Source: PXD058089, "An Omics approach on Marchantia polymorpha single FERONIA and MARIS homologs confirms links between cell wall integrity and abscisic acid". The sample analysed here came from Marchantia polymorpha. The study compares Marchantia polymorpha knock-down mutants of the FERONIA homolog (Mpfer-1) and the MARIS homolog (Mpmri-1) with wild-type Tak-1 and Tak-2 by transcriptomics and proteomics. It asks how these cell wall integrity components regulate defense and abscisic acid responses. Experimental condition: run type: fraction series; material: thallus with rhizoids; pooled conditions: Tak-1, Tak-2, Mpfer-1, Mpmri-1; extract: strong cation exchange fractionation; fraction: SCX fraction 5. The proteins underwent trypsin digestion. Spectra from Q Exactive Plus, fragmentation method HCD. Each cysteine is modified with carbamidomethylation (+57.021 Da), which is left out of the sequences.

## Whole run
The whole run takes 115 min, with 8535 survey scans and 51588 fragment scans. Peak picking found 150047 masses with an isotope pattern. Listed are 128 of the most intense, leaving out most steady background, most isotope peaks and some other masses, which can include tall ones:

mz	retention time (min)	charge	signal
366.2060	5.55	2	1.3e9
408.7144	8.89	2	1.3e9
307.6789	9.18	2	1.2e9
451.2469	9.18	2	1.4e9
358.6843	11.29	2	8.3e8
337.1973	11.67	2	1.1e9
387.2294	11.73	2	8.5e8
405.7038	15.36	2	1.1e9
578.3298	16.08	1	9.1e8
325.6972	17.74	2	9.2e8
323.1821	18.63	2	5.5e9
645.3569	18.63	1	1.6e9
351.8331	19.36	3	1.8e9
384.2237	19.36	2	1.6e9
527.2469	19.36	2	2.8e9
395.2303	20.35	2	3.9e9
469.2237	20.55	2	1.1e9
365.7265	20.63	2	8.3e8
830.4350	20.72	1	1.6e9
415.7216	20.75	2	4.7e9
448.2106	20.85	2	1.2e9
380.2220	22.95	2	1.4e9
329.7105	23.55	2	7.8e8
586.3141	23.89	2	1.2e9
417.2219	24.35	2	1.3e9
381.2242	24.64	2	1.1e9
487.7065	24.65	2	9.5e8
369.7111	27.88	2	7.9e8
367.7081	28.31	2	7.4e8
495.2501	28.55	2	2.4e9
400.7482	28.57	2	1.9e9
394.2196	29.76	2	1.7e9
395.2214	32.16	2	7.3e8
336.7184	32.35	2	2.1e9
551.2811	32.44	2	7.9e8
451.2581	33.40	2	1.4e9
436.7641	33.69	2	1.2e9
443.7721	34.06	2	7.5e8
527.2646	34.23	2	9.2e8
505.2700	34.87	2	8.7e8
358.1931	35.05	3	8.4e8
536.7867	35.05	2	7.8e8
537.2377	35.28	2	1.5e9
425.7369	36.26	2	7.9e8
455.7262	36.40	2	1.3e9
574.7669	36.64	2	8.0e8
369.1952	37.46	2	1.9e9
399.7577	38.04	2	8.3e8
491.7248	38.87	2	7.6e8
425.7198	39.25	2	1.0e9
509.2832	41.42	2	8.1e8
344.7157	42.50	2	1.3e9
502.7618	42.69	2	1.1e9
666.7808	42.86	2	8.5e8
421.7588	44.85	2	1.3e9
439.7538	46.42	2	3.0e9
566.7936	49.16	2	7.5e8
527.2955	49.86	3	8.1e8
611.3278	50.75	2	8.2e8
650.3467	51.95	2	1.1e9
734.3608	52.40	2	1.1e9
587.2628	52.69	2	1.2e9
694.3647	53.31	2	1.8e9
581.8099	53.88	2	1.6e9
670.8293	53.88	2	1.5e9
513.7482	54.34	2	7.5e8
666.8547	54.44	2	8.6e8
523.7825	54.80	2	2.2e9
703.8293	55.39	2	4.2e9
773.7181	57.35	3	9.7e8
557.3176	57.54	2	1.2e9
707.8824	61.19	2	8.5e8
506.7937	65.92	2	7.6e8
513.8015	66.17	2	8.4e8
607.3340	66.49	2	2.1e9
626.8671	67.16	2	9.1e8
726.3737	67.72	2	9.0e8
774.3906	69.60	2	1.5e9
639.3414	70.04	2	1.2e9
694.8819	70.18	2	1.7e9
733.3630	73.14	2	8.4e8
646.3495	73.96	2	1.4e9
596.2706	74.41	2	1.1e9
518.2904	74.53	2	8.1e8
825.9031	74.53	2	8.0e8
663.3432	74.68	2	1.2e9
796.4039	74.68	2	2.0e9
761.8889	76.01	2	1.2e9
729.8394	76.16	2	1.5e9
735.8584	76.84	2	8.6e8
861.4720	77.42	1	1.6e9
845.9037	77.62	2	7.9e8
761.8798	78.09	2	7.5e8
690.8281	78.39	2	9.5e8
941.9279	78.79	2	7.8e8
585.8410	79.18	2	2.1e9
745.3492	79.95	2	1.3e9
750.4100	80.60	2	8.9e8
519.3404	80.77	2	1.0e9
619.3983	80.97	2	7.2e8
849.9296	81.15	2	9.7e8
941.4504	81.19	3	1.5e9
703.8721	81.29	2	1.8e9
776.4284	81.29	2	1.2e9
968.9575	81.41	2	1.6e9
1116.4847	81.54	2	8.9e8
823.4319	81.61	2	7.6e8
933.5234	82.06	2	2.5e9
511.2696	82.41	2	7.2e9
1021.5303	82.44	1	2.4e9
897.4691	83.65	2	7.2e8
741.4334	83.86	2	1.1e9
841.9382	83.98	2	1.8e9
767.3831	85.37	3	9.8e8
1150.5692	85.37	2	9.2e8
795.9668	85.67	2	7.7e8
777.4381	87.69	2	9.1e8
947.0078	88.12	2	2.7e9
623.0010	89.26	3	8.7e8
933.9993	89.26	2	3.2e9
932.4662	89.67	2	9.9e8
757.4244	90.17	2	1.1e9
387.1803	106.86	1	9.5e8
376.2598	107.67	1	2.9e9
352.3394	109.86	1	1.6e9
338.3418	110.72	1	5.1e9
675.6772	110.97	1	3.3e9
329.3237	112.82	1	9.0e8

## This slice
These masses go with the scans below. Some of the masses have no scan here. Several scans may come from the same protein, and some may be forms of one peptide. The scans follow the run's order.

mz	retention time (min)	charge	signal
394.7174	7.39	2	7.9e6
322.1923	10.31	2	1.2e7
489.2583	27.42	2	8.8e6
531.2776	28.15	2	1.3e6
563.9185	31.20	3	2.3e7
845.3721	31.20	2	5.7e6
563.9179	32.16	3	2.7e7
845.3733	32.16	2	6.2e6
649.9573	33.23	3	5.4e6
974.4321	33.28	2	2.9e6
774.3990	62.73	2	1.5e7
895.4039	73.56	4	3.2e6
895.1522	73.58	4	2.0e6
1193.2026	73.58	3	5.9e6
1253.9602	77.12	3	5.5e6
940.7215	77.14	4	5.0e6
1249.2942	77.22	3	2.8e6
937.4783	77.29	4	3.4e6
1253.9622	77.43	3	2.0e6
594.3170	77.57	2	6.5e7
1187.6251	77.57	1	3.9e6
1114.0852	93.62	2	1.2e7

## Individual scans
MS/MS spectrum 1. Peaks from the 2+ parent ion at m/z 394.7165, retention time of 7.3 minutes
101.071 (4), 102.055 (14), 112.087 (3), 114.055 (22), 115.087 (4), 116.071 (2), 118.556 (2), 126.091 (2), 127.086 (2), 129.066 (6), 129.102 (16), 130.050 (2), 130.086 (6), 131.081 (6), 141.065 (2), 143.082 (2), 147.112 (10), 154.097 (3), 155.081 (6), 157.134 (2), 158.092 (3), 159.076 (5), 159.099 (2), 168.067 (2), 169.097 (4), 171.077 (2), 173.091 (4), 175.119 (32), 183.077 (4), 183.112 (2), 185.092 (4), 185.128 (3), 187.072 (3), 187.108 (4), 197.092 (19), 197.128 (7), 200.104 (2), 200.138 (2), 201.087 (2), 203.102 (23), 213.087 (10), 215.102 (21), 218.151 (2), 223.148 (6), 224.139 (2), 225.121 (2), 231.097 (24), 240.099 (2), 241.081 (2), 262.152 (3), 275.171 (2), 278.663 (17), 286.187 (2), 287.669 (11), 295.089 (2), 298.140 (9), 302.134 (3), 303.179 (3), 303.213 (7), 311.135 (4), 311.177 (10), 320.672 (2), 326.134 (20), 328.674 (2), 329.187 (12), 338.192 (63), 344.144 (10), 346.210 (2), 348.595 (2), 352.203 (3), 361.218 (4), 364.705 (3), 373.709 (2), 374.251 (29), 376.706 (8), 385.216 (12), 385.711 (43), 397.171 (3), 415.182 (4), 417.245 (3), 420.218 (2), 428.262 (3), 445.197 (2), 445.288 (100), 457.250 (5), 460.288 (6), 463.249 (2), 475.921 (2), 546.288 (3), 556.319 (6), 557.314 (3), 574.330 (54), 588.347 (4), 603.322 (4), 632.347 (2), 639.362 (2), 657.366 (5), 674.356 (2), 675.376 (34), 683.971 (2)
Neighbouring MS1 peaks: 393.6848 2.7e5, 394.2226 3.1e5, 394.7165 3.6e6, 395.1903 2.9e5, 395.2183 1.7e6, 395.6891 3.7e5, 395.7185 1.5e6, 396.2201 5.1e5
Fragment assignments:
  175.119 y1
  303.213 y2
  374.251 y3
  445.288 y4
  223.148 y4(2+)
  574.330 y5
  287.669 y5(2+)
  675.376 y6
  338.192 y6(2+)
  114.055 b1
  215.102 b2
  344.144 b3
  415.182 b4
  158.092 y1-NH3
  286.187 y2-NH3
  428.262 y4-NH3
  556.319 y5-H2O
  278.663 y5-H2O(2+)
  657.366 y6-H2O
  329.187 y6-H2O(2+)
  197.092 b2-H2O
  326.134 b3-H2O
  397.171 b4-H2O
  187.108 a2
  385.711 precursor-H2O(2+)
  115.087 int. AA-CO
  143.082 int. AA
  173.091 int. EA-CO
  183.077 int. EA-H2O
  200.138 int. AK
  201.087 int. EA
  203.102 int. TE-CO
  213.087 int. TE-H2O
  231.097 int. TE
  302.134 int. TEA
  102.055 imm. E
  112.087 imm. R-NH3
Putative peptide: [Acetyl]-ATEAAKR
Conf.: firm
Other candidates: n/a

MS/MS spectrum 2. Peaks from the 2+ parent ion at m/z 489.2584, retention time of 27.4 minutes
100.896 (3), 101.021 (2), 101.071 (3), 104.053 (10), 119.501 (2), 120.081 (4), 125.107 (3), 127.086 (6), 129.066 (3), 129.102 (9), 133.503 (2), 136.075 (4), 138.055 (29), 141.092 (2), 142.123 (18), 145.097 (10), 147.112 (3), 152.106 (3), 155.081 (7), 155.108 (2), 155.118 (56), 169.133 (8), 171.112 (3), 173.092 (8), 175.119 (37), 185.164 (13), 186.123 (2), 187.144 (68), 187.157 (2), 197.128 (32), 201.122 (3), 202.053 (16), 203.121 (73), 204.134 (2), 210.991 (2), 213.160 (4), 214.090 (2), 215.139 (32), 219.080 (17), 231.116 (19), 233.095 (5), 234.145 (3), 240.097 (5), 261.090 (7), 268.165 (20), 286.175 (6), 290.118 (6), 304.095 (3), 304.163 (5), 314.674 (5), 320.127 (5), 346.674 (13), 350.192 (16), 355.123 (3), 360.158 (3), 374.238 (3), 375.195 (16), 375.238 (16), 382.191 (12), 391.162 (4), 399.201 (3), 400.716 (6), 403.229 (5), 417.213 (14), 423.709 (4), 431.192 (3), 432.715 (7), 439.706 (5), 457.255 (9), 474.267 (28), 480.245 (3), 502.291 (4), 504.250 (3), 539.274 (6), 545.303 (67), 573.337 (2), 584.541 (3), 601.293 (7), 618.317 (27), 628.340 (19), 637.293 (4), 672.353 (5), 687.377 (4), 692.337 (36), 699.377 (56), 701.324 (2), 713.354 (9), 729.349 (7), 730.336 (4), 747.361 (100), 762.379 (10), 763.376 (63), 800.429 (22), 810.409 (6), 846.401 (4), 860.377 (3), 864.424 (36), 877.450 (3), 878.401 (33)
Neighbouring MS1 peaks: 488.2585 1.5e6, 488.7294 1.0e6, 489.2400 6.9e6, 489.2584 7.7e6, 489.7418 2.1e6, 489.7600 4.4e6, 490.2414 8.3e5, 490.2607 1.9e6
Fragment assignments:
  175.119 y1
  304.163 y2
  375.195 y3
  474.267 y4
  545.303 y5
  692.337 y6
  346.674 y6(2+)
  763.376 y7
  382.191 y7(2+)
  864.424 y8
  432.715 y8(2+)
  215.139 b2
  286.175 b3
  504.250 b5
  628.340 y6-CH4SO
  314.674 y6-CH4SO(2+)
  699.377 y7-CH4SO
  350.192 y7-CH4SO(2+)
  800.429 y8-CH4SO
  400.716 y8-CH4SO(2+)
  423.709 y8-H2O(2+)
  197.128 b2-H2O
  268.165 b3-H2O
  187.144 a2
  457.255 precursor-CH4SO(2+)
  290.118 int. AM[Oxidation]A
  320.127 int. TAM[Oxidation]
  391.162 int. TAM[Oxidation]A
  104.053 imm. M
Putative peptide: ITAM[Oxidation]AVAER
Conf.: firm
Other candidates: n/a

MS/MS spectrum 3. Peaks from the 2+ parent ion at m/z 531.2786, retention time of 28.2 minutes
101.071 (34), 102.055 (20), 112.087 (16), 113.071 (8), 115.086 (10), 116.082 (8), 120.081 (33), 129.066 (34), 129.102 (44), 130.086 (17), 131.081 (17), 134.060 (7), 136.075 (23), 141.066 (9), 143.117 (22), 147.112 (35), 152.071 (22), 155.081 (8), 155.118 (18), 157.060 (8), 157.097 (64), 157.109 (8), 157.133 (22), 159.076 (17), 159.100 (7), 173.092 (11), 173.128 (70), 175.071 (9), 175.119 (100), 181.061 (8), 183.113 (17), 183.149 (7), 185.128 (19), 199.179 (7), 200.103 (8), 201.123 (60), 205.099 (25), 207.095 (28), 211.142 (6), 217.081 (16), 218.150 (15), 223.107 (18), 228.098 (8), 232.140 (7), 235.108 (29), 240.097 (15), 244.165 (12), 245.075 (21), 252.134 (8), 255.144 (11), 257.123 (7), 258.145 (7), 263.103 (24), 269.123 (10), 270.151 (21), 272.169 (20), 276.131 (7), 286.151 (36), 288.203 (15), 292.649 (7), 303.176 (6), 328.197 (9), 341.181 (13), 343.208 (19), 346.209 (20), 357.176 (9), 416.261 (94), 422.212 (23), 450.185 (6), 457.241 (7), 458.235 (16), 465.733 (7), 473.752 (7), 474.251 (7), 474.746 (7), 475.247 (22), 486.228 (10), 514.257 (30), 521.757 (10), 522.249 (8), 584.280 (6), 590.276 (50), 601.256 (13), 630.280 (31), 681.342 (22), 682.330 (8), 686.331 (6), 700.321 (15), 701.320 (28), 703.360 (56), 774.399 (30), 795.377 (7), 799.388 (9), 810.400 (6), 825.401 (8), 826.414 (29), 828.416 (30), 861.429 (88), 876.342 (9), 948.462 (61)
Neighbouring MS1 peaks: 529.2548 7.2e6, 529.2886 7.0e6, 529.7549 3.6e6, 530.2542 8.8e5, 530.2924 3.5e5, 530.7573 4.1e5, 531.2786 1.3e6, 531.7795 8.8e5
Fragment assignments:
  147.112 y1
  218.150 y2
  346.209 y3
  475.247 y4
  590.276 y5
  703.360 y6
  774.399 y7
  861.429 y8
  948.462 y9
  201.123 b2
  129.102 y1-H2O
  130.086 y1-NH3
  328.197 y3-H2O
  457.241 y4-H2O
  686.331 y6-NH3
  422.212 y8-H2O(2+)
  465.733 y9-H2O(2+)
  183.113 b2-H2O
  341.181 b4-H2O
  173.128 a2
  101.071 imm. Q
  102.055 imm. E
Putative peptide: LSSALDEQAK
Conf.: firm
Other candidates: n/a

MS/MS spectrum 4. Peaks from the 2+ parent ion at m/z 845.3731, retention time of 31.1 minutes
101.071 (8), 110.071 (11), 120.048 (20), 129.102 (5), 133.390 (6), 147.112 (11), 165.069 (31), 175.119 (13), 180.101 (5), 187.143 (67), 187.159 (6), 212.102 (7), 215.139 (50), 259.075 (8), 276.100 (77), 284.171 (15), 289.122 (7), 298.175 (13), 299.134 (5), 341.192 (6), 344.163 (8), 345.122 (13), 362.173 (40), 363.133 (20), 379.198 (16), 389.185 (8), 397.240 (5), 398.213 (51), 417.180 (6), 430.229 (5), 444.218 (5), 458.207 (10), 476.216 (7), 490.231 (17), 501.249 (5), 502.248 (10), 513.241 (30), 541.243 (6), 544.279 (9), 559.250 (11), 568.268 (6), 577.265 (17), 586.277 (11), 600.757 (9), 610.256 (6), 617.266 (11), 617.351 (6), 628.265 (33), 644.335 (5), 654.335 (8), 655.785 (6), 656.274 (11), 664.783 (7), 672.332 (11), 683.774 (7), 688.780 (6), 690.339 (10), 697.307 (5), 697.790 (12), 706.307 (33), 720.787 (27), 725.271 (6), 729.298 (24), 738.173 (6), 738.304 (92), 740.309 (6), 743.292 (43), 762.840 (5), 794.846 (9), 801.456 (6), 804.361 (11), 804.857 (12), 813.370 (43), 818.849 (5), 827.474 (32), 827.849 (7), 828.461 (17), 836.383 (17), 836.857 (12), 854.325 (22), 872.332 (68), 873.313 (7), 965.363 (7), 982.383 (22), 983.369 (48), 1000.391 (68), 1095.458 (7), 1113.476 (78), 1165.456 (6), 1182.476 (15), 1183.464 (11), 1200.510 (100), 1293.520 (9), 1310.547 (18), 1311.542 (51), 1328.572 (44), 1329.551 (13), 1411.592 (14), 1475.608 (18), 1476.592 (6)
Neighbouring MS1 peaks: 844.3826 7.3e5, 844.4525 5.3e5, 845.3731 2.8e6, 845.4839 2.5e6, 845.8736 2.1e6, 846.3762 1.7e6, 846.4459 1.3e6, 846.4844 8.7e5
Fragment assignments:
  147.112 y1
  284.171 y2
  341.192 y3
  398.213 y4
  513.241 y5
  628.265 y6
  743.292 y7
  872.332 y8
  1000.391 y9
  1113.476 y10
  1200.510 y11
  600.757 y11(2+)
  1328.572 y12
  664.783 y12(2+)
  1475.608 y13
  738.304 y13(2+)
  794.846 y14(2+)
  215.139 b2
  362.173 b3
  490.231 b4
  577.265 b5
  129.102 y1-H2O
  610.256 y6-H2O
  854.325 y8-H2O
  982.383 y9-H2O
  983.369 y9-NH3
  1095.458 y10-H2O
  1310.547 y12-H2O
  1311.542 y12-NH3
  655.785 y12-H2O(2+)
  656.274 y12-NH3(2+)
  706.307 y13-CH4SO(2+)
  729.298 y13-H2O(2+)
  298.175 b3-CH4SO
  344.163 b3-H2O
  559.250 b5-H2O
  672.332 b6-H2O
  187.143 a2
  813.370 precursor-CH4SO(2+)
  836.857 precursor-NH3(2+)
  276.100 int. M[Oxidation]Q
  345.122 int. M[Oxidation]QS-H2O
  363.133 int. M[Oxidation]QS
  389.185 int. LM[Oxidation]Q
  476.216 int. LM[Oxidation]QS
  101.071 imm. Q
  110.071 imm. H
Putative peptide: TLM[Oxidation]QSLQEDDDGGHK
Conf.: firm
Other candidates: n/a

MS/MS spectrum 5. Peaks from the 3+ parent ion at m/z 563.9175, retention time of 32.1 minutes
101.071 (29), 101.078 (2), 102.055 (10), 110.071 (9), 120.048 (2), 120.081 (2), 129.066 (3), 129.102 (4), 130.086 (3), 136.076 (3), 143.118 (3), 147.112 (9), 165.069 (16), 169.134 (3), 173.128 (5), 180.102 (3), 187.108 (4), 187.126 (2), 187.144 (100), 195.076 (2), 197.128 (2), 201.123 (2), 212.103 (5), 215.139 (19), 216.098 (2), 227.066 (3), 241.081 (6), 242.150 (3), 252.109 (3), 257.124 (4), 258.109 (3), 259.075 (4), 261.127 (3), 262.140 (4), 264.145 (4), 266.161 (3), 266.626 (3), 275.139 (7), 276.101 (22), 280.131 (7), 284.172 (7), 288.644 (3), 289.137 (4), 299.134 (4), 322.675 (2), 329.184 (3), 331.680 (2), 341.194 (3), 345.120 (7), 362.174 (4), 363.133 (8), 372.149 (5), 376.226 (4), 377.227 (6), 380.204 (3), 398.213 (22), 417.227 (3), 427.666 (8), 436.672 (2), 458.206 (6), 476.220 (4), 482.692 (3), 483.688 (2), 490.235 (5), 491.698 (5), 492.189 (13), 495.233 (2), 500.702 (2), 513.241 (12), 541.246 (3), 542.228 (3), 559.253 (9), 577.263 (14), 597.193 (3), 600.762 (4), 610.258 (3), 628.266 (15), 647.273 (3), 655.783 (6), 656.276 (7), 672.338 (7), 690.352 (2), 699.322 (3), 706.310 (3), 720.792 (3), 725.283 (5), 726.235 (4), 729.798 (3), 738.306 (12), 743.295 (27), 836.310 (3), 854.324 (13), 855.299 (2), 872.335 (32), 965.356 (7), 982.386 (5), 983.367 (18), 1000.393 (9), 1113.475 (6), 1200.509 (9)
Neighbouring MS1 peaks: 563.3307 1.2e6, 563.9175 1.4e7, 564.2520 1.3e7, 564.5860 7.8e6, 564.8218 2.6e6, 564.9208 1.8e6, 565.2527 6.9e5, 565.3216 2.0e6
The same neutral mass as scan 4, at another charge. Shared peaks include that scan's y6, y7, y8, y9, y10, y11, y11(2+) and y13(2+).
Fragment assignments:
  147.112 y1
  284.172 y2
  341.194 y3
  398.213 y4
  513.241 y5
  257.124 y5(2+)
  628.266 y6
  743.295 y7
  372.149 y7(2+)
  872.335 y8
  436.672 y8(2+)
  1000.393 y9
  500.702 y9(2+)
  1113.475 y10
  1200.509 y11
  600.762 y11(2+)
  738.306 y13(2+)
  215.139 b2
  362.174 b3
  490.235 b4
  577.263 b5
  690.352 b6
  129.102 y1-H2O
  130.086 y1-NH3
  266.161 y2-H2O
  380.204 y4-H2O
  495.233 y5-H2O
  610.258 y6-H2O
  725.283 y7-H2O
  854.324 y8-H2O
  427.666 y8-H2O(2+)
  982.386 y9-H2O
  983.367 y9-NH3
  491.698 y9-H2O(2+)
  492.189 y9-NH3(2+)
  655.783 y12-H2O(2+)
  656.276 y12-NH3(2+)
  706.310 y13-CH4SO(2+)
  729.798 y13-NH3(2+)
  197.128 b2-H2O
  559.253 b5-H2O
  672.338 b6-H2O
  187.144 a2
  173.128 int. SL-CO
  201.123 int. SL
  216.098 int. QS
  242.150 int. LQ
  252.109 int. GGH
  258.109 int. QE
  261.127 int. LM[Oxidation]
  276.101 int. M[Oxidation]Q
  329.184 int. QSL
  345.120 int. M[Oxidation]QS-H2O
  363.133 int. M[Oxidation]QS
  476.220 int. LM[Oxidation]QS
  101.071 imm. Q
  102.055 imm. E
  110.071 imm. H
Putative peptide: TLM[Oxidation]QSLQEDDDGGHK
Conf.: firm
Other candidates: n/a

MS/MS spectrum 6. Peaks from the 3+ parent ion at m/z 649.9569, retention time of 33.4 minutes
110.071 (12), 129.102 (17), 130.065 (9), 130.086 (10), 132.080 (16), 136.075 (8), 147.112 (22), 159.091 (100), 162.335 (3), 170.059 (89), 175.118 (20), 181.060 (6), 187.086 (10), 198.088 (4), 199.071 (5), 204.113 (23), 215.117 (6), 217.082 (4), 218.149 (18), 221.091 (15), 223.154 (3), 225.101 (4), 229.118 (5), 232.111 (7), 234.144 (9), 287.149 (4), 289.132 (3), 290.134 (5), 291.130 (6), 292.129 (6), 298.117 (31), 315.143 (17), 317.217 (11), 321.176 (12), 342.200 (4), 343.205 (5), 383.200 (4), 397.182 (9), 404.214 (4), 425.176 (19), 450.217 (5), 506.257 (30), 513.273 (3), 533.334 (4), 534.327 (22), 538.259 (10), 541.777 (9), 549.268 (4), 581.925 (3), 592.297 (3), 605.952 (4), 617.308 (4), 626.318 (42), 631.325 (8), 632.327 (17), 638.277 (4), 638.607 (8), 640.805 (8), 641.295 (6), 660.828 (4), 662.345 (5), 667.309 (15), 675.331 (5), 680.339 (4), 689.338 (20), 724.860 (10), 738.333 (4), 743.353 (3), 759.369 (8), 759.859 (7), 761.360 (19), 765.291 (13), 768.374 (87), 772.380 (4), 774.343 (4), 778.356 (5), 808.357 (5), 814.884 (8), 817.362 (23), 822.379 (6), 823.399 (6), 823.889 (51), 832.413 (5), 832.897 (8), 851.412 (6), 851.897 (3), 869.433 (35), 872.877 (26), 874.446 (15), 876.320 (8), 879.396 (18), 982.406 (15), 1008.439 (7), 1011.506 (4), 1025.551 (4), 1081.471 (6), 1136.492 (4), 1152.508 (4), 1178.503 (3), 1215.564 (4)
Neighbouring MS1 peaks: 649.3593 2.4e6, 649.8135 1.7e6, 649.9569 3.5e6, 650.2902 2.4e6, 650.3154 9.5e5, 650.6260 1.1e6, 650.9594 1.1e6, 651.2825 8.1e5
Fragment assignments:
  147.112 y1
  234.144 y2
  321.176 y3
  450.217 y4
  675.331 y6
  772.380 y7
  869.433 y8
  513.273 y9(2+)
  626.318 y11(2+)
  738.333 y13(2+)
  817.362 y15(2+)
  315.143 b2
  129.102 y1-H2O
  130.086 y1-NH3
  851.412 y8-H2O
  660.828 y12-H3PO4(2+)
  689.338 y13-H3PO4(2+)
  724.860 y14-H3PO4(2+)
  768.374 y15-H3PO4(2+)
  808.357 y15-H2O(2+)
  832.413 y16-H3PO4(2+)
  872.877 y16-NH3(2+)
  298.117 b2-NH3
  287.149 a2
  383.200 int. PER
  549.268 int. PPPQE
  159.091 imm. W
Putative peptide: WQSAGS[Phospho]PERPPPQESSK
Conf.: firm
Other candidates: n/a

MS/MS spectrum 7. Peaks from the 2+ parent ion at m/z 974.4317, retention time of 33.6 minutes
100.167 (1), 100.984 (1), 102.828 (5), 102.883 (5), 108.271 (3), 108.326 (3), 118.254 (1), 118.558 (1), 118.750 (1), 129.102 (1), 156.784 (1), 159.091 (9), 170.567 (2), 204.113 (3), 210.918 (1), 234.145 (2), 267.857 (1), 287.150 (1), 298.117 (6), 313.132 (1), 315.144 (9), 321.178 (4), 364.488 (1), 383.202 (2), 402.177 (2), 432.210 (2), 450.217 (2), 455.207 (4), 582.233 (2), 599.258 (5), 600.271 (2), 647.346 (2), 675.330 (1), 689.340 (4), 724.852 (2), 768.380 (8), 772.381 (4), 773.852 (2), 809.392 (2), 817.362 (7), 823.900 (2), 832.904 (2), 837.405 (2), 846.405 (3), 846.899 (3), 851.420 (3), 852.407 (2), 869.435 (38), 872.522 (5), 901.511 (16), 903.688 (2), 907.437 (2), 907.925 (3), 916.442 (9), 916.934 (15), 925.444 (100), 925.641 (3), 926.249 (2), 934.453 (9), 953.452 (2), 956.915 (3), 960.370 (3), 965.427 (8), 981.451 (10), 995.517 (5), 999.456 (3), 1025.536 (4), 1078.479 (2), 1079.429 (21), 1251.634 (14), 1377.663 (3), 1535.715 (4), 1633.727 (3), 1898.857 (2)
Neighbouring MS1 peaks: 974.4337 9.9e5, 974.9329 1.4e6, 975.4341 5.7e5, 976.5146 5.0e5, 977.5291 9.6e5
Same neutral mass as scan 6, in a different charge state and at about the same time. The peaks in common include scan 6's b2, y2, y3, y4, y6, y7, y8 and y15(2+).
Fragment assignments:
  234.145 y2
  321.178 y3
  450.217 y4
  675.330 y6
  772.381 y7
  869.435 y8
  1025.536 y9
  1251.634 y11
  773.852 y14(2+)
  1633.727 y15
  817.362 y15(2+)
  315.144 b2
  402.177 b3
  1079.429 b9
  129.102 y1-H2O
  432.210 y4-H2O
  851.420 y8-H2O
  852.407 y8-NH3
  1377.663 y13-H3PO4
  689.340 y13-H3PO4(2+)
  724.852 y14-H3PO4(2+)
  768.380 y15-H3PO4(2+)
  298.117 b2-NH3
  455.207 b4-H2O
  599.258 b6-H3PO4
  981.451 b9-H3PO4
  287.150 a2
  925.444 precursor-H3PO4(2+)
  965.427 precursor-H2O(2+)
  383.202 int. PER
  159.091 imm. W
Putative peptide: WQSAGS[Phospho]PERPPPQESSK
Conf.: firm
Other candidates: n/a

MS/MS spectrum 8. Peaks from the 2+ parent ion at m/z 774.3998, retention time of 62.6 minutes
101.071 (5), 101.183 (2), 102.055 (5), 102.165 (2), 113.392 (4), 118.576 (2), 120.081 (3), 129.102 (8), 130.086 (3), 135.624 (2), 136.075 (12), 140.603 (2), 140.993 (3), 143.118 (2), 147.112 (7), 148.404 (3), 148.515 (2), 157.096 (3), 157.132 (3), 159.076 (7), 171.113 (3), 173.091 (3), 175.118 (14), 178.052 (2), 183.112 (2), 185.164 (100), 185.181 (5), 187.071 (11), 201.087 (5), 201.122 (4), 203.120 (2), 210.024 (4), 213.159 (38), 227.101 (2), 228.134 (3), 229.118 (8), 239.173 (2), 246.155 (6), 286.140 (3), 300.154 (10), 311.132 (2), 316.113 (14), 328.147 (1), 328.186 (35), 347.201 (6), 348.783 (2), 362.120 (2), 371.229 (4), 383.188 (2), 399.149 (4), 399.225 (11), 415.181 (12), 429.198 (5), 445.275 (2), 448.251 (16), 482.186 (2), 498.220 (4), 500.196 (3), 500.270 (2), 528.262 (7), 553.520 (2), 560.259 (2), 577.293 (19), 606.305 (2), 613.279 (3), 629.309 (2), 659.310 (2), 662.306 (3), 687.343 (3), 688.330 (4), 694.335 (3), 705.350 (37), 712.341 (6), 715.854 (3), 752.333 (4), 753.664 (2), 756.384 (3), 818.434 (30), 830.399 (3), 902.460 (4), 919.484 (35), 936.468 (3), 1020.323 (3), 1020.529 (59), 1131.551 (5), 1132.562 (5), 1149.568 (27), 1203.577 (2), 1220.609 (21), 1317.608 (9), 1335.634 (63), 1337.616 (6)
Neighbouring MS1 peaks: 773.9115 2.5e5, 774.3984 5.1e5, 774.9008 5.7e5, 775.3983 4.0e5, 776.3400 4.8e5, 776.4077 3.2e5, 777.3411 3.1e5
Fragment assignments:
  175.118 y1
  246.155 y2
  347.201 y3
  448.251 y4
  577.293 y5
  705.350 y6
  818.434 y7
  919.484 y8
  1020.529 y9
  1149.568 y10
  1220.609 y11
  1335.634 y12
  213.159 b2
  328.186 b3
  399.225 b4
  528.262 b5
  629.309 b6
  560.259 y5-NH3
  687.343 y6-H2O
  688.330 y6-NH3
  902.460 y8-NH3
  1131.551 y10-H2O
  1203.577 y11-NH3
  659.310 y12-H2O(2+)
  715.854 y13-H2O(2+)
  712.341 b7-H2O
  185.164 a2
  371.229 a4
  500.270 a5
  159.076 int. DA-CO
  173.091 int. TA
  187.071 int. DA
  201.087 int. AE
  201.122 int. ID-CO
  229.118 int. ID
  300.154 int. IDA
  316.113 int. DAE
  429.198 int. IDAE
  101.071 imm. Q
  102.055 imm. E
  1132.562 y10-H2O isotope
Putative peptide: VIDAETTLQETTAR
Conf.: firm
Other candidates: n/a

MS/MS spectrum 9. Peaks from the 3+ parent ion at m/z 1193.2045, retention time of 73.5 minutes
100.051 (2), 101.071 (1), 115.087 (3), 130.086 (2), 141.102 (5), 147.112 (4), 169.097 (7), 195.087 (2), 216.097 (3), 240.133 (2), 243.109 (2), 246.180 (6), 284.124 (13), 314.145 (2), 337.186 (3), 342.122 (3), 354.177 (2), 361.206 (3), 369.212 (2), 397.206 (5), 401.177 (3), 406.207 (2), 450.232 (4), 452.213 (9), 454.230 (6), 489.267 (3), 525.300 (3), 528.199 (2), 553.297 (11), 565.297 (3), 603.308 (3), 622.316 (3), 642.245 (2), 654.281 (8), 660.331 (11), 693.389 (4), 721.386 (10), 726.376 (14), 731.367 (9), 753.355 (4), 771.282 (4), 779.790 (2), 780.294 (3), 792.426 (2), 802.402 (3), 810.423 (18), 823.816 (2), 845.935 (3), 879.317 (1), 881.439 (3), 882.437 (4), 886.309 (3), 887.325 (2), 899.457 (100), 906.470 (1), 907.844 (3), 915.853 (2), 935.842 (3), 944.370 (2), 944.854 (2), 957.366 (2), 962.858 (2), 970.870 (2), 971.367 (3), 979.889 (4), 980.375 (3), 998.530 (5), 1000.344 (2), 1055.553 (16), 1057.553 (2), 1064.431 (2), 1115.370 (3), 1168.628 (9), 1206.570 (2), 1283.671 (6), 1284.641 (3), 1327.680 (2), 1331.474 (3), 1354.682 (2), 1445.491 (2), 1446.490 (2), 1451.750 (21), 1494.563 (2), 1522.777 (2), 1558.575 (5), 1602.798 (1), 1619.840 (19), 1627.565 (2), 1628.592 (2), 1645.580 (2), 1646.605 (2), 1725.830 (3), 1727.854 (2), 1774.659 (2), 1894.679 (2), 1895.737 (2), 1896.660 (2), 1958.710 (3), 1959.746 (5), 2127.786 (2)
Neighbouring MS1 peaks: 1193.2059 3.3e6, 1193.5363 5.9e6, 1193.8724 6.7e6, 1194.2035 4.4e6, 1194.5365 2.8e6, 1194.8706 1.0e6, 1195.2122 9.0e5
Fragment assignments:
  147.112 y1
  246.180 y2
  361.206 y3
  489.267 y4
  603.308 y5
  660.331 y6
  731.367 y7
  802.402 y8
  899.457 y9
  450.232 y9(2+)
  998.530 y10
  1055.553 y11
  1168.628 y12
  1283.671 y13
  1354.682 y14
  1451.750 y15
  726.376 y15(2+)
  1522.777 y16
  1619.840 y17
  810.423 y17(2+)
  845.935 y18(2+)
  195.087 b2
  342.122 b3
  528.199 b4
  642.245 b5
  771.282 b6
  886.309 b7
  1000.344 b8
  1115.370 b9
  1331.474 b11
  1445.491 b12
  1558.575 b13
  779.790 b13(2+)
  887.325 b15(2+)
  915.853 b16(2+)
  944.370 b17(2+)
  979.889 b18(2+)
  130.086 y1-NH3
  881.439 y9-H2O
  882.437 y9-NH3
  1602.798 y17-NH3
  1628.592 b14-NH3
  935.842 b17-NH3(2+)
  970.870 b18-H2O(2+)
  971.367 b18-NH3(2+)
  141.102 int. AP-CO
  169.097 int. AP
  216.097 int. SQ
  240.133 int. APA
  243.109 int. NQ
  284.124 int. PAD
  314.145 int. QGGA
  337.186 int. APAP
  397.206 int. PADL
  452.213 int. PAPAD
  454.230 int. PADLG
  553.297 int. PADLGV
  565.297 int. PAPADL
  101.071 imm. Q
  780.294 b13(2+) isotope
  1446.490 b12 isotope
Putative peptide: GHM[Oxidation]WNEDNDSENLSQGGAPAPADLGVPAAGNQDVK
Conf.: firm
Other candidates: n/a

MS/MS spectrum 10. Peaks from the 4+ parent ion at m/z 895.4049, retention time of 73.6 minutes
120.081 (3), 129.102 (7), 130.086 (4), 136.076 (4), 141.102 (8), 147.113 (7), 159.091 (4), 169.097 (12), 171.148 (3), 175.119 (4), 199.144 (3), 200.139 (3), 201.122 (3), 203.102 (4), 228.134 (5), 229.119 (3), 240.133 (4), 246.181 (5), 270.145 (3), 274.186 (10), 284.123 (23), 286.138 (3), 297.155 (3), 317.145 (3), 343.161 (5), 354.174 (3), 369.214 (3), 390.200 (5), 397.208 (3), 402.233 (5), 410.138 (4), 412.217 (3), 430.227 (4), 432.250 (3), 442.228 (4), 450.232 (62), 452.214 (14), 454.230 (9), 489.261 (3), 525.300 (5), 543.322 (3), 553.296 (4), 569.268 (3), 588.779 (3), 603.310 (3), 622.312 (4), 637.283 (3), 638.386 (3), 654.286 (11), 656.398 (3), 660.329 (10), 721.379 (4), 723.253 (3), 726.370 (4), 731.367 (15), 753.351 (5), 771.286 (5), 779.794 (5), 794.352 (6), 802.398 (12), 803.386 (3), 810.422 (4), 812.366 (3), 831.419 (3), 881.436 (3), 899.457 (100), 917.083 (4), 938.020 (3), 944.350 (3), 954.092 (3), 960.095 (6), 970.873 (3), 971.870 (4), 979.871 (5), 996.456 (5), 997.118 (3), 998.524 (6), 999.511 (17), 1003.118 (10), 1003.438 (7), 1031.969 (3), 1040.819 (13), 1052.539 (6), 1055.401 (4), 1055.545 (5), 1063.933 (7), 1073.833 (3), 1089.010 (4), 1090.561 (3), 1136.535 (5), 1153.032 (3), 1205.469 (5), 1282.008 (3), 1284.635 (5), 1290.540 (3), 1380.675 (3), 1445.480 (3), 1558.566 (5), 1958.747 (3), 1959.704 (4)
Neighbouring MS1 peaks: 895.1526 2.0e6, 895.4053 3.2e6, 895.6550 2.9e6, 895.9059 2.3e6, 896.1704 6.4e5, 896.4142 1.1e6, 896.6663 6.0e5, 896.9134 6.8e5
Fragment assignments:
  147.113 y1
  246.181 y2
  489.261 y4
  603.310 y5
  660.329 y6
  731.367 y7
  802.398 y8
  899.457 y9
  450.232 y9(2+)
  998.524 y10
  1055.545 y11
  726.370 y15(2+)
  810.422 y17(2+)
  771.286 b6
  1445.480 b12
  723.253 b12(2+)
  1558.566 b13
  779.794 b13(2+)
  944.350 b17(2+)
  1958.747 b18
  979.871 b18(2+)
  1063.933 b20(2+)
  1205.469 b23(2+)
  1290.540 b25(2+)
  129.102 y1-H2O
  130.086 y1-NH3
  881.436 y9-H2O
  970.873 b18-H2O(2+)
  1055.401 b20-NH3(2+)
  1282.008 b25-NH3(2+)
  141.102 int. AP-CO
  169.097 int. AP
  200.139 int. NL-CO
  201.122 int. LS
  228.134 int. NL
  229.119 int. DL
  240.133 int. APA
  284.123 int. PAD
  286.138 int. DLG
  297.155 int. GAPA
  343.161 int. QDV
  397.208 int. PADL
  452.214 int. PAPAD
  454.230 int. PADLG
  553.296 int. PADLGV
  159.091 imm. W
Putative peptide: GHM[Oxidation]WNEDNDSENLSQGGAPAPADLGVPAAGNQDVK at M+1
Conf.: fair
Other candidates: GHMW[Oxidation]NEDNDSENLSQGGAPAPADLGVPAAGNQDVK at M+1 - speculative

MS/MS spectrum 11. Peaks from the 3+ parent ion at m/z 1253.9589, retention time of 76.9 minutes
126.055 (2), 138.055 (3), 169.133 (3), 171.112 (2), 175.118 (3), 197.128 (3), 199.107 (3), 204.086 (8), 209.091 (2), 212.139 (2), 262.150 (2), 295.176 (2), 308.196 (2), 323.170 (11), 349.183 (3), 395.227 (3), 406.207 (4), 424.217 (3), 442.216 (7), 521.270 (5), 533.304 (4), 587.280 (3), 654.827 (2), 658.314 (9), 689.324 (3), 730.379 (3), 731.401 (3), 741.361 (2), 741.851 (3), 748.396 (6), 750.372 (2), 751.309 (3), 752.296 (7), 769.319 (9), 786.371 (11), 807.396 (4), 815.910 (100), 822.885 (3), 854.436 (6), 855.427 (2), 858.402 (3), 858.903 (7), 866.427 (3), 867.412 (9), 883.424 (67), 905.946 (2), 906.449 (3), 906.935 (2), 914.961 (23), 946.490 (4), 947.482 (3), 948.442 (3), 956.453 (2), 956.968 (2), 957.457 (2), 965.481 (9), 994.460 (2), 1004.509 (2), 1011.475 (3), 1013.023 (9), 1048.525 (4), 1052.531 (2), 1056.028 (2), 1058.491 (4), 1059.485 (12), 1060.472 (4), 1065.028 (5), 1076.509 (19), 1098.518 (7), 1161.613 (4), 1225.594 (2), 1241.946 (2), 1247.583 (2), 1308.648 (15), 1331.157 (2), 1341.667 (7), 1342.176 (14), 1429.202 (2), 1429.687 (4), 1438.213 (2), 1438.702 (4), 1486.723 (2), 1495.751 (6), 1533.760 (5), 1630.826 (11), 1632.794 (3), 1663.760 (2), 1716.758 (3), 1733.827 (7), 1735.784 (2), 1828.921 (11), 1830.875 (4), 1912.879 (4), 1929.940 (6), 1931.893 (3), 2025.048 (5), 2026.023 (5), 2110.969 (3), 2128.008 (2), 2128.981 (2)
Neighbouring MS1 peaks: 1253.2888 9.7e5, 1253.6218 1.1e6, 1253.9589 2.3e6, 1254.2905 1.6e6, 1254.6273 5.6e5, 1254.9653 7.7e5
Fragment assignments:
  175.118 y1
  262.150 y2
  349.183 y3
  689.324 y6
  786.371 y7
  883.424 y8
  442.216 y8(2+)
  1011.475 y9
  1098.518 y10
  1308.648 y12
  654.827 y12(2+)
  1533.760 y14
  1630.826 y15
  815.910 y15(2+)
  866.427 y16(2+)
  1828.921 y17
  914.961 y17(2+)
  2025.048 y19
  1013.023 y19(2+)
  1048.525 y20(2+)
  1341.667 y25(2+)
  769.319 b7
  1076.509 b10
  587.280 b11(2+)
  750.372 b14(2+)
  1733.827 b16
  867.412 b16(2+)
  1830.875 b17
  1929.940 b18
  965.481 b18(2+)
  2128.008 b20
  1225.594 b23(2+)
  1438.213 b27(2+)
  1486.723 b28(2+)
  994.460 y9-NH3
  807.396 y15-NH3(2+)
  905.946 y17-H2O(2+)
  906.449 y17-NH3(2+)
  1004.509 y19-NH3(2+)
  751.309 b7-H2O
  752.296 b7-NH3
  1058.491 b10-H2O
  1059.485 b10-NH3
  741.361 b14-H2O(2+)
  741.851 b14-NH3(2+)
  822.885 b15-H2O(2+)
  858.402 b16-H2O(2+)
  858.903 b16-NH3(2+)
  906.935 b17-H2O(2+)
  956.453 b18-H2O(2+)
  956.968 b18-NH3(2+)
  1056.028 b20-NH3(2+)
  1429.202 b27-H2O(2+)
  1429.687 b27-NH3(2+)
  169.133 int. PV-CO
  171.112 int. TP-CO
  197.128 int. PV
  199.107 int. TP
  308.196 int. PPL
  323.170 int. PPQ
  395.227 int. PVPT
  406.207 int. PPPN
  424.217 int. PPQT
  521.270 int. PTPPQ
  533.304 int. PLPPQ
  658.314 int. PPQTYA
  1342.176 y25(2+) isotope
Putative peptide: QSNNSHTPPLPPQTYAPVPTPPQPISQPPPNESSR at M+2
Conf.: firm
Other candidates: n/a

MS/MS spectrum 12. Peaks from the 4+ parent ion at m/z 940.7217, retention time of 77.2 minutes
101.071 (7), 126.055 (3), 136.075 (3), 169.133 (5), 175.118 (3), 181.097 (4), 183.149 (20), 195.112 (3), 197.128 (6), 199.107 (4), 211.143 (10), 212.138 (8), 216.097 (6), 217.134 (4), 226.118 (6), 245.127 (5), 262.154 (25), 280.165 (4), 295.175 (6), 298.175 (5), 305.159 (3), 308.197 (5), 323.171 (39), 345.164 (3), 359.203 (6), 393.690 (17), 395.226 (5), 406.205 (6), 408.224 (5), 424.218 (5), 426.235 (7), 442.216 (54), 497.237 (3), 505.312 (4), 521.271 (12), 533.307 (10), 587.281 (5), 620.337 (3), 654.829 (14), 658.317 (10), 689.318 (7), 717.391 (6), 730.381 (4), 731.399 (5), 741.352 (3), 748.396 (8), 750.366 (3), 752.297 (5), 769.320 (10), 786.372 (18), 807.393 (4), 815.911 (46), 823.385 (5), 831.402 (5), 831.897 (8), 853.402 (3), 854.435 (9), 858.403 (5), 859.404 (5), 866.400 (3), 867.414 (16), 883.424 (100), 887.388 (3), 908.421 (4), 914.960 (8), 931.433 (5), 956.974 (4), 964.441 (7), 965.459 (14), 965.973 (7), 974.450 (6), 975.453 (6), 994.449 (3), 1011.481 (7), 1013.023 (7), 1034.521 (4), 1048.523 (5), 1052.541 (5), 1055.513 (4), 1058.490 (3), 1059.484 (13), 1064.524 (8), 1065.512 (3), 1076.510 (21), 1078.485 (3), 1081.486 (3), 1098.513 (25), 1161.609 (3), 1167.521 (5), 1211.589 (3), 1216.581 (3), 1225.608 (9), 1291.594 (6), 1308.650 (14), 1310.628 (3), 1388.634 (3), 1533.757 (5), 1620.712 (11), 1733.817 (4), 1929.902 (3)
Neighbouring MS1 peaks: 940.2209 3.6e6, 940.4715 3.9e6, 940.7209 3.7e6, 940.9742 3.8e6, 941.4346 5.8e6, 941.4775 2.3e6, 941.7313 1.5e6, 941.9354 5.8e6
Fragment assignments:
  175.118 y1
  689.318 y6
  345.164 y6(2+)
  786.372 y7
  393.690 y7(2+)
  883.424 y8
  442.216 y8(2+)
  1011.481 y9
  1098.513 y10
  1211.589 y11
  1308.650 y12
  654.829 y12(2+)
  1533.757 y14
  815.911 y15(2+)
  914.960 y17(2+)
  1013.023 y19(2+)
  216.097 b2
  769.320 b7
  1076.510 b10
  587.281 b11(2+)
  750.366 b14(2+)
  831.897 b15(2+)
  1733.817 b16
  867.414 b16(2+)
  1064.524 b20(2+)
  1225.608 b23(2+)
  245.127 y2-NH3
  866.400 y8-NH3
  994.449 y9-NH3
  497.237 y9-H2O(2+)
  1081.486 y10-NH3
  807.393 y15-NH3(2+)
  752.297 b7-NH3
  1058.490 b10-H2O
  1059.484 b10-NH3
  741.352 b14-H2O(2+)
  823.385 b15-NH3(2+)
  858.403 b16-H2O(2+)
  1055.513 b20-H2O(2+)
  101.071 a1
  169.133 int. PV-CO
  181.097 int. TP-H2O
  183.149 int. PL-CO
  195.112 int. PP
  197.128 int. PV
  199.107 int. TP
  211.143 int. PL
  226.118 int. PQ
  280.165 int. VPT-H2O
  298.175 int. VPT
  308.197 int. PPL
  323.171 int. PPQ
  395.226 int. PVPT
  406.205 int. PPPN
  424.218 int. PPQT
  426.235 int. QPIS
  521.271 int. PTPPQ
  533.307 int. PLPPQ
  620.337 int. PPQPIS
  658.317 int. PPQTYA
  136.075 imm. Y
Putative peptide: QSNNSHTPPLPPQTYAPVPTPPQPISQPPPNESSR at M+2
Conf.: firm
Other candidates: n/a

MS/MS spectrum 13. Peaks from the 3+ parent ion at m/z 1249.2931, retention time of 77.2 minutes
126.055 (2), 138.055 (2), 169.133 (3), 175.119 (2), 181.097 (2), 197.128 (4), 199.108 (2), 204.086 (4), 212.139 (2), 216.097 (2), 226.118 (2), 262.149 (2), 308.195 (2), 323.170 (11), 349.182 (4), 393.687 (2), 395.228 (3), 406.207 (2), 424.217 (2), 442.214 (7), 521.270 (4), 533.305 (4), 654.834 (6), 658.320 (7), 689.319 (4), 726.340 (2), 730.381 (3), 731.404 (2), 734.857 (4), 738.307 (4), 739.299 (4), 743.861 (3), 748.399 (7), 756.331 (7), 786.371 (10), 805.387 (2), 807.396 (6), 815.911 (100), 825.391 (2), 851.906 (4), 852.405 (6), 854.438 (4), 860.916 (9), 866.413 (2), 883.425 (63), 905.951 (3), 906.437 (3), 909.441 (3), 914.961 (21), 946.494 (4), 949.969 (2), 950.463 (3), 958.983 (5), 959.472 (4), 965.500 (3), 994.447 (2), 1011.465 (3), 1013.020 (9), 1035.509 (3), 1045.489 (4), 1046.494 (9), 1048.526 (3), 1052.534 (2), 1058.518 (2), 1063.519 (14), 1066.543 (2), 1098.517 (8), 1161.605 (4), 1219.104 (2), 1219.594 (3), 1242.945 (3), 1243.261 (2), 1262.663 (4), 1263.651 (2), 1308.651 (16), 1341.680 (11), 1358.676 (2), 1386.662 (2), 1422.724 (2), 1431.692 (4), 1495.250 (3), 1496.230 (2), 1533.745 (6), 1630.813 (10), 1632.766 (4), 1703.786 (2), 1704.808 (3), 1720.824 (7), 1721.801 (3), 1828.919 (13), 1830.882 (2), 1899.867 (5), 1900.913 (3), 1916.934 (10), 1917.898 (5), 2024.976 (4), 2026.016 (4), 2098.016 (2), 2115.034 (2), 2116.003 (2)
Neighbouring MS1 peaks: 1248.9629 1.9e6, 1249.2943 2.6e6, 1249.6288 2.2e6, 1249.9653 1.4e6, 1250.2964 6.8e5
Fragment assignments:
  175.119 y1
  262.149 y2
  349.182 y3
  689.319 y6
  786.371 y7
  393.687 y7(2+)
  883.425 y8
  442.214 y8(2+)
  1098.517 y10
  1308.651 y12
  654.834 y12(2+)
  1533.745 y14
  1630.813 y15
  815.911 y15(2+)
  1828.919 y17
  914.961 y17(2+)
  1013.020 y19(2+)
  1048.526 y20(2+)
  1341.680 y25(2+)
  1495.250 y28(2+)
  216.097 b2
  756.331 b7
  1063.519 b10
  743.861 b14(2+)
  825.391 b15(2+)
  1720.824 b16
  860.916 b16(2+)
  909.441 b17(2+)
  1916.934 b18
  958.983 b18(2+)
  2115.034 b20
  1219.104 b23(2+)
  866.413 y8-NH3
  994.447 y9-NH3
  807.396 y15-NH3(2+)
  905.951 y17-H2O(2+)
  906.437 y17-NH3(2+)
  738.307 b7-H2O
  739.299 b7-NH3
  1045.489 b10-H2O
  1046.494 b10-NH3
  734.857 b14-H2O(2+)
  1632.766 b15-NH3
  1703.786 b16-NH3
  851.906 b16-H2O(2+)
  852.405 b16-NH3(2+)
  949.969 b18-H2O(2+)
  950.463 b18-NH3(2+)
  2098.016 b20-NH3
  1358.676 b26-H2O(2+)
  1422.724 b27-H2O(2+)
  1242.945 precursor-H2O(3+)
  1243.261 precursor-NH3(3+)
  169.133 int. PV-CO
  181.097 int. TP-H2O
  197.128 int. PV
  199.108 int. TP
  226.118 int. PQ
  308.195 int. PPL
  323.170 int. PPQ
  395.228 int. PVPT
  406.207 int. PPPN
  424.217 int. PPQT
  521.270 int. PTPPQ
  533.305 int. PLPPQ
  658.320 int. PPQTYA
Putative peptide: QSNTSHTPPLPPQTYAPVPTPPQPISQPPPNESSR at M+1
Conf.: firm
Other candidates: n/a

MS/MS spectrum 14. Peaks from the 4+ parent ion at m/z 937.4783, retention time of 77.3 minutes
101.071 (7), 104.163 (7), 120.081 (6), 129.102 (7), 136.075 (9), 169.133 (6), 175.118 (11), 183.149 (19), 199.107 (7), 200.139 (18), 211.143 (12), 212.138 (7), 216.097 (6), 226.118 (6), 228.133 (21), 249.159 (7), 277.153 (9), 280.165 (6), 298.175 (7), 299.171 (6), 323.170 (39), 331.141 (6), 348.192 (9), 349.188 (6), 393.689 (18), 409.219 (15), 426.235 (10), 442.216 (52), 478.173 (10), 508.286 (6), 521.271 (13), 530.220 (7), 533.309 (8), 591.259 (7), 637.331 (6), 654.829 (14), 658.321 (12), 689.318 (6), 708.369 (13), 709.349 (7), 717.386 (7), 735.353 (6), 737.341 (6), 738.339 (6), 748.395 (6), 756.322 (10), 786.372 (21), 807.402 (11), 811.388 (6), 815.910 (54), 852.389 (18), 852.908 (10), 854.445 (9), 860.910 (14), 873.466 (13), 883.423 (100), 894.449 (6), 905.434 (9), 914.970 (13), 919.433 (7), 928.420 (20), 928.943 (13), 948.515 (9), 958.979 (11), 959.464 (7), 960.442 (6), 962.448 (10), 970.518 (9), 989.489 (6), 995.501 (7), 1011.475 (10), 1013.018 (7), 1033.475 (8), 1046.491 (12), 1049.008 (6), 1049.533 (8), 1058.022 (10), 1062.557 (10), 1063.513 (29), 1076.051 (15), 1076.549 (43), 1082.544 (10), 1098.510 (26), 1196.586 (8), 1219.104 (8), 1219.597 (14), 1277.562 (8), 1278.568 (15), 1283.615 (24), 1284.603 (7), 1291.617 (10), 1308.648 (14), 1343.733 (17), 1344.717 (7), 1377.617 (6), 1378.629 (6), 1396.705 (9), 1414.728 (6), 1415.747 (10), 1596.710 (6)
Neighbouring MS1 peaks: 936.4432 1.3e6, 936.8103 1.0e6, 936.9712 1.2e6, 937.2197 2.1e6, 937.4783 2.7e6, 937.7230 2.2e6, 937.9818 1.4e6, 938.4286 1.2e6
Fragment assignments:
  175.118 y1
  689.318 y6
  786.372 y7
  393.689 y7(2+)
  883.423 y8
  442.216 y8(2+)
  1011.475 y9
  1098.510 y10
  1308.648 y12
  654.829 y12(2+)
  815.910 y15(2+)
  1013.018 y19(2+)
  1076.549 y30(3+)
  216.097 b2
  756.322 b7
  1063.513 b10
  860.910 b16(2+)
  958.979 b18(2+)
  1058.022 b20(2+)
  1219.104 b23(2+)
  1291.617 y12-NH3
  807.402 y15-NH3(2+)
  1046.491 b10-NH3
  735.353 b14-NH3(2+)
  101.071 a1
  183.149 int. PL-CO
  199.107 int. TP
  211.143 int. PL
  226.118 int. PQ
  280.165 int. VPT-H2O
  298.175 int. VPT
  323.170 int. PPQ
  426.235 int. QPIS
  521.271 int. PTPPQ
  533.309 int. PLPPQ
  658.321 int. PPQTYA
  136.075 imm. Y
  1219.597 b23(2+) isotope
Putative peptide: QSNTSHTPPLPPQTYAPVPTPPQPISQPPPNESSR at M+2
Conf.: good
Other candidates: n/a

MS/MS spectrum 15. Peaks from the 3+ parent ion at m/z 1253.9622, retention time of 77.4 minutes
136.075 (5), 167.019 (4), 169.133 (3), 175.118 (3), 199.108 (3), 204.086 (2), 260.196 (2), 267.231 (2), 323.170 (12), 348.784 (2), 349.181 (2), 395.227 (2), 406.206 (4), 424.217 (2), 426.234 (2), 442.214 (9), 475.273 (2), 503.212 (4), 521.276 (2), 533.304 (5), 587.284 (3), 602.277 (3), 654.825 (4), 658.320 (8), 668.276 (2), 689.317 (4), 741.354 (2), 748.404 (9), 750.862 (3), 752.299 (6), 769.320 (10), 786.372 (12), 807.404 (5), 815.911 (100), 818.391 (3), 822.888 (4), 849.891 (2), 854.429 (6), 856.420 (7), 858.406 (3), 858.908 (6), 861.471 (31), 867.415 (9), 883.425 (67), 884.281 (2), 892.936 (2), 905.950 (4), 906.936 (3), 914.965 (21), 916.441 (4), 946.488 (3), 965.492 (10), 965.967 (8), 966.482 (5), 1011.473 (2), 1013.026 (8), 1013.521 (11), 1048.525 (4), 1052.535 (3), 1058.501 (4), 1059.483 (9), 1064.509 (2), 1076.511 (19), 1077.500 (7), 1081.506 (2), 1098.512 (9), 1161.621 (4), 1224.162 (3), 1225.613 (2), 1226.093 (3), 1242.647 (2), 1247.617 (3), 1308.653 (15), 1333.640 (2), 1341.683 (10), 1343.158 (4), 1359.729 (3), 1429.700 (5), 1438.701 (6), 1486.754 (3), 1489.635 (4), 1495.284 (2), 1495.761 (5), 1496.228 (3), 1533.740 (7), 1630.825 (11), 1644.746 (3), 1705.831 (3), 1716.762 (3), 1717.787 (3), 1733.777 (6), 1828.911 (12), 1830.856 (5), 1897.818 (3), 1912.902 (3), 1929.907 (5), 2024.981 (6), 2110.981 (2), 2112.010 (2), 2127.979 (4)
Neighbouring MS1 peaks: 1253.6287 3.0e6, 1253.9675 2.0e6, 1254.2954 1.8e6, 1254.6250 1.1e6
Fragment assignments:
  175.118 y1
  349.181 y3
  689.317 y6
  786.372 y7
  883.425 y8
  442.214 y8(2+)
  1011.473 y9
  1098.512 y10
  1308.653 y12
  654.825 y12(2+)
  1533.740 y14
  1630.825 y15
  815.911 y15(2+)
  1828.911 y17
  914.965 y17(2+)
  1013.026 y19(2+)
  1048.525 y20(2+)
  1341.683 y25(2+)
  1495.284 y28(2+)
  668.276 b6
  769.320 b7
  1076.511 b10
  587.284 b11(2+)
  867.415 b16(2+)
  1830.856 b17
  1929.907 b18
  965.492 b18(2+)
  1064.509 b20(2+)
  1225.613 b23(2+)
  1486.754 b28(2+)
  1081.506 y10-NH3
  807.404 y15-NH3(2+)
  905.950 y17-H2O(2+)
  1705.831 y32-H2O(2+)
  752.299 b7-NH3
  1058.501 b10-H2O
  1059.483 b10-NH3
  741.354 b14-H2O(2+)
  1644.746 b15-H2O
  822.888 b15-H2O(2+)
  858.406 b16-H2O(2+)
  858.908 b16-NH3(2+)
  906.936 b17-H2O(2+)
  1912.902 b18-NH3
  2110.981 b20-NH3
  1429.700 b27-NH3(2+)
  1247.617 precursor-NH3(3+)
  199.108 int. TP
  323.170 int. PPQ
  395.227 int. PVPT
  406.206 int. PPPN
  424.217 int. PPQT
  426.234 int. QPIS
  533.304 int. PLPPQ
  658.320 int. PPQTYA
  136.075 imm. Y
  1013.521 y19(2+) isotope
Putative peptide: QSNNSHTPPLPPQTYAPVPTPPQPISQPPPNESSR at M+2
Conf.: good
Other candidates: QSNNSHTPPLPPQ[Deamidated]TYAPVPTPPQPISQPPPNESSR at M+1 - speculative

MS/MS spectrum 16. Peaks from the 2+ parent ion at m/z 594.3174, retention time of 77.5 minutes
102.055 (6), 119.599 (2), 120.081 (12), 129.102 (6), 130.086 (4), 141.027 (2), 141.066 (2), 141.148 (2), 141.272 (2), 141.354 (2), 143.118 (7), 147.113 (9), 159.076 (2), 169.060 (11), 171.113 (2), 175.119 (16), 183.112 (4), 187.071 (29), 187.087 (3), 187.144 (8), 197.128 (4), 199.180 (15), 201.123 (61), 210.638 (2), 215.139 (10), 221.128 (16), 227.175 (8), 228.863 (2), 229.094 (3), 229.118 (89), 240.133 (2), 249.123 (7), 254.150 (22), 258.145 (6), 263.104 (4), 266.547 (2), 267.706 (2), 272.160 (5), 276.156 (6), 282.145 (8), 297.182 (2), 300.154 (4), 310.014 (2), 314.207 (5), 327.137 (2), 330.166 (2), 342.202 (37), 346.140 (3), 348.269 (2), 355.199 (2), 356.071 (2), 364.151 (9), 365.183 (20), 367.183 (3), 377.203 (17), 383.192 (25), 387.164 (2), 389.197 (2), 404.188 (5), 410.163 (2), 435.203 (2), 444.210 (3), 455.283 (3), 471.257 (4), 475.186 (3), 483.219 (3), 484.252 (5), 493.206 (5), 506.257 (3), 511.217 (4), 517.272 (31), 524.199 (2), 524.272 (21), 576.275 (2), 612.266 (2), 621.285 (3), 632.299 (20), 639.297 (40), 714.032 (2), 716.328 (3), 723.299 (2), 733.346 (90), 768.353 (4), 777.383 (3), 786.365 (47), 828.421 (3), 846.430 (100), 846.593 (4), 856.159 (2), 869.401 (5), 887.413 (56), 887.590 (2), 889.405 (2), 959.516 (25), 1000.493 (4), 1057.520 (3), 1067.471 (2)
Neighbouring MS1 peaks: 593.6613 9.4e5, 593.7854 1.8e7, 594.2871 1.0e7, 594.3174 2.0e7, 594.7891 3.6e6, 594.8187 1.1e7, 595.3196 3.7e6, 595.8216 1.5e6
Fragment assignments:
  175.119 y1
  404.188 y3
  517.272 y4
  632.299 y5
  733.346 y6
  846.430 y7
  959.516 y8
  229.118 b2
  342.202 b3
  455.283 b4
  387.164 y3-NH3
  828.421 y7-H2O
  471.257 y8-H2O(2+)
  201.123 a2
  314.207 a3
  187.144 int. IT-CO
  197.128 int. IT-H2O
  199.180 int. LI-CO
  215.139 int. IT
  227.175 int. LI
  330.166 int. ITD
  444.210 int. TDLN
Putative peptide: DLIITDLNDR
Conf.: firm
Other candidates: n/a
Likely also present: EGITFDFTEK/2 at m/z 593.79, with y1 147.113, b2 187.071, y2 276.156, b3 300.154, y3 377.203, y4 524.272, y5 639.297, y6 786.365, y7 887.413, y8 1000.493, y9 1057.520

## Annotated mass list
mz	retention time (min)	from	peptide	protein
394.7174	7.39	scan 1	[Acetyl]-ATEAAKR	a variant or close relative of N-acetyltransferase domain-containing protein (A0A176VS21)
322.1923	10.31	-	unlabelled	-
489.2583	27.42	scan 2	ITAM[Oxidation]AVAER	N-acetyltransferase domain-containing protein (A0A176VS21)
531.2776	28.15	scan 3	LSSALDEQAK	N-acetyltransferase domain-containing protein (A0A176VS21)
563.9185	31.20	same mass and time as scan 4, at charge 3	TLM[Oxidation]QSLQEDDDGGHK	N-acetyltransferase domain-containing protein (A0A176VS21)
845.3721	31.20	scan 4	TLM[Oxidation]QSLQEDDDGGHK	N-acetyltransferase domain-containing protein (A0A176VS21)
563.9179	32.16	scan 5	TLM[Oxidation]QSLQEDDDGGHK	N-acetyltransferase domain-containing protein (A0A176VS21)
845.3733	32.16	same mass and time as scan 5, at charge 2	TLM[Oxidation]QSLQEDDDGGHK	N-acetyltransferase domain-containing protein (A0A176VS21)
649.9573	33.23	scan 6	WQSAGS[Phospho]PERPPPQESSK	N-acetyltransferase domain-containing protein (A0A176VS21)
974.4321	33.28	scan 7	WQSAGS[Phospho]PERPPPQESSK	N-acetyltransferase domain-containing protein (A0A176VS21)
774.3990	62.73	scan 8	VIDAETTLQETTAR	N-acetyltransferase domain-containing protein (A0A176VS21)
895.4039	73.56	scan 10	GHM[Oxidation]WNEDNDSENLSQGGAPAPADLGVPAAGNQDVK at M+1 (site uncertain)	N-acetyltransferase domain-containing protein (A0A176VS21)
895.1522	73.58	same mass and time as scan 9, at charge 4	GHM[Oxidation]WNEDNDSENLSQGGAPAPADLGVPAAGNQDVK	N-acetyltransferase domain-containing protein (A0A176VS21)
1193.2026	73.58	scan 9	GHM[Oxidation]WNEDNDSENLSQGGAPAPADLGVPAAGNQDVK	N-acetyltransferase domain-containing protein (A0A176VS21)
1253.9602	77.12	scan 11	QSNNSHTPPLPPQTYAPVPTPPQPISQPPPNESSR at M+2	a variant or close relative of N-acetyltransferase domain-containing protein (A0A176VS21)
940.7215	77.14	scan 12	QSNNSHTPPLPPQTYAPVPTPPQPISQPPPNESSR at M+2	a variant or close relative of N-acetyltransferase domain-containing protein (A0A176VS21)
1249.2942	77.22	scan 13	QSNTSHTPPLPPQTYAPVPTPPQPISQPPPNESSR at M+1	N-acetyltransferase domain-containing protein (A0A176VS21)
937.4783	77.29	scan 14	QSNTSHTPPLPPQTYAPVPTPPQPISQPPPNESSR at M+2	N-acetyltransferase domain-containing protein (A0A176VS21)
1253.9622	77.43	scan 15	QSNNSHTPPLPPQTYAPVPTPPQPISQPPPNESSR at M+2	a variant or close relative of N-acetyltransferase domain-containing protein (A0A176VS21)
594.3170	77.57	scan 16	DLIITDLNDR	N-acetyltransferase domain-containing protein (A0A176VS21)
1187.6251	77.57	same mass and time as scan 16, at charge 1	DLIITDLNDR	N-acetyltransferase domain-containing protein (A0A176VS21)
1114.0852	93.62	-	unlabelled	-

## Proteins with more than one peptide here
- Scans 1, 2, 3, 4, 5, 6, 7, 8, 9, 10, 11, 12, 13, 14, 15 and 16: 10 peptides of N-acetyltransferase domain-containing protein (AXG93_2079s1170, A0A176VS21) or of its close relatives.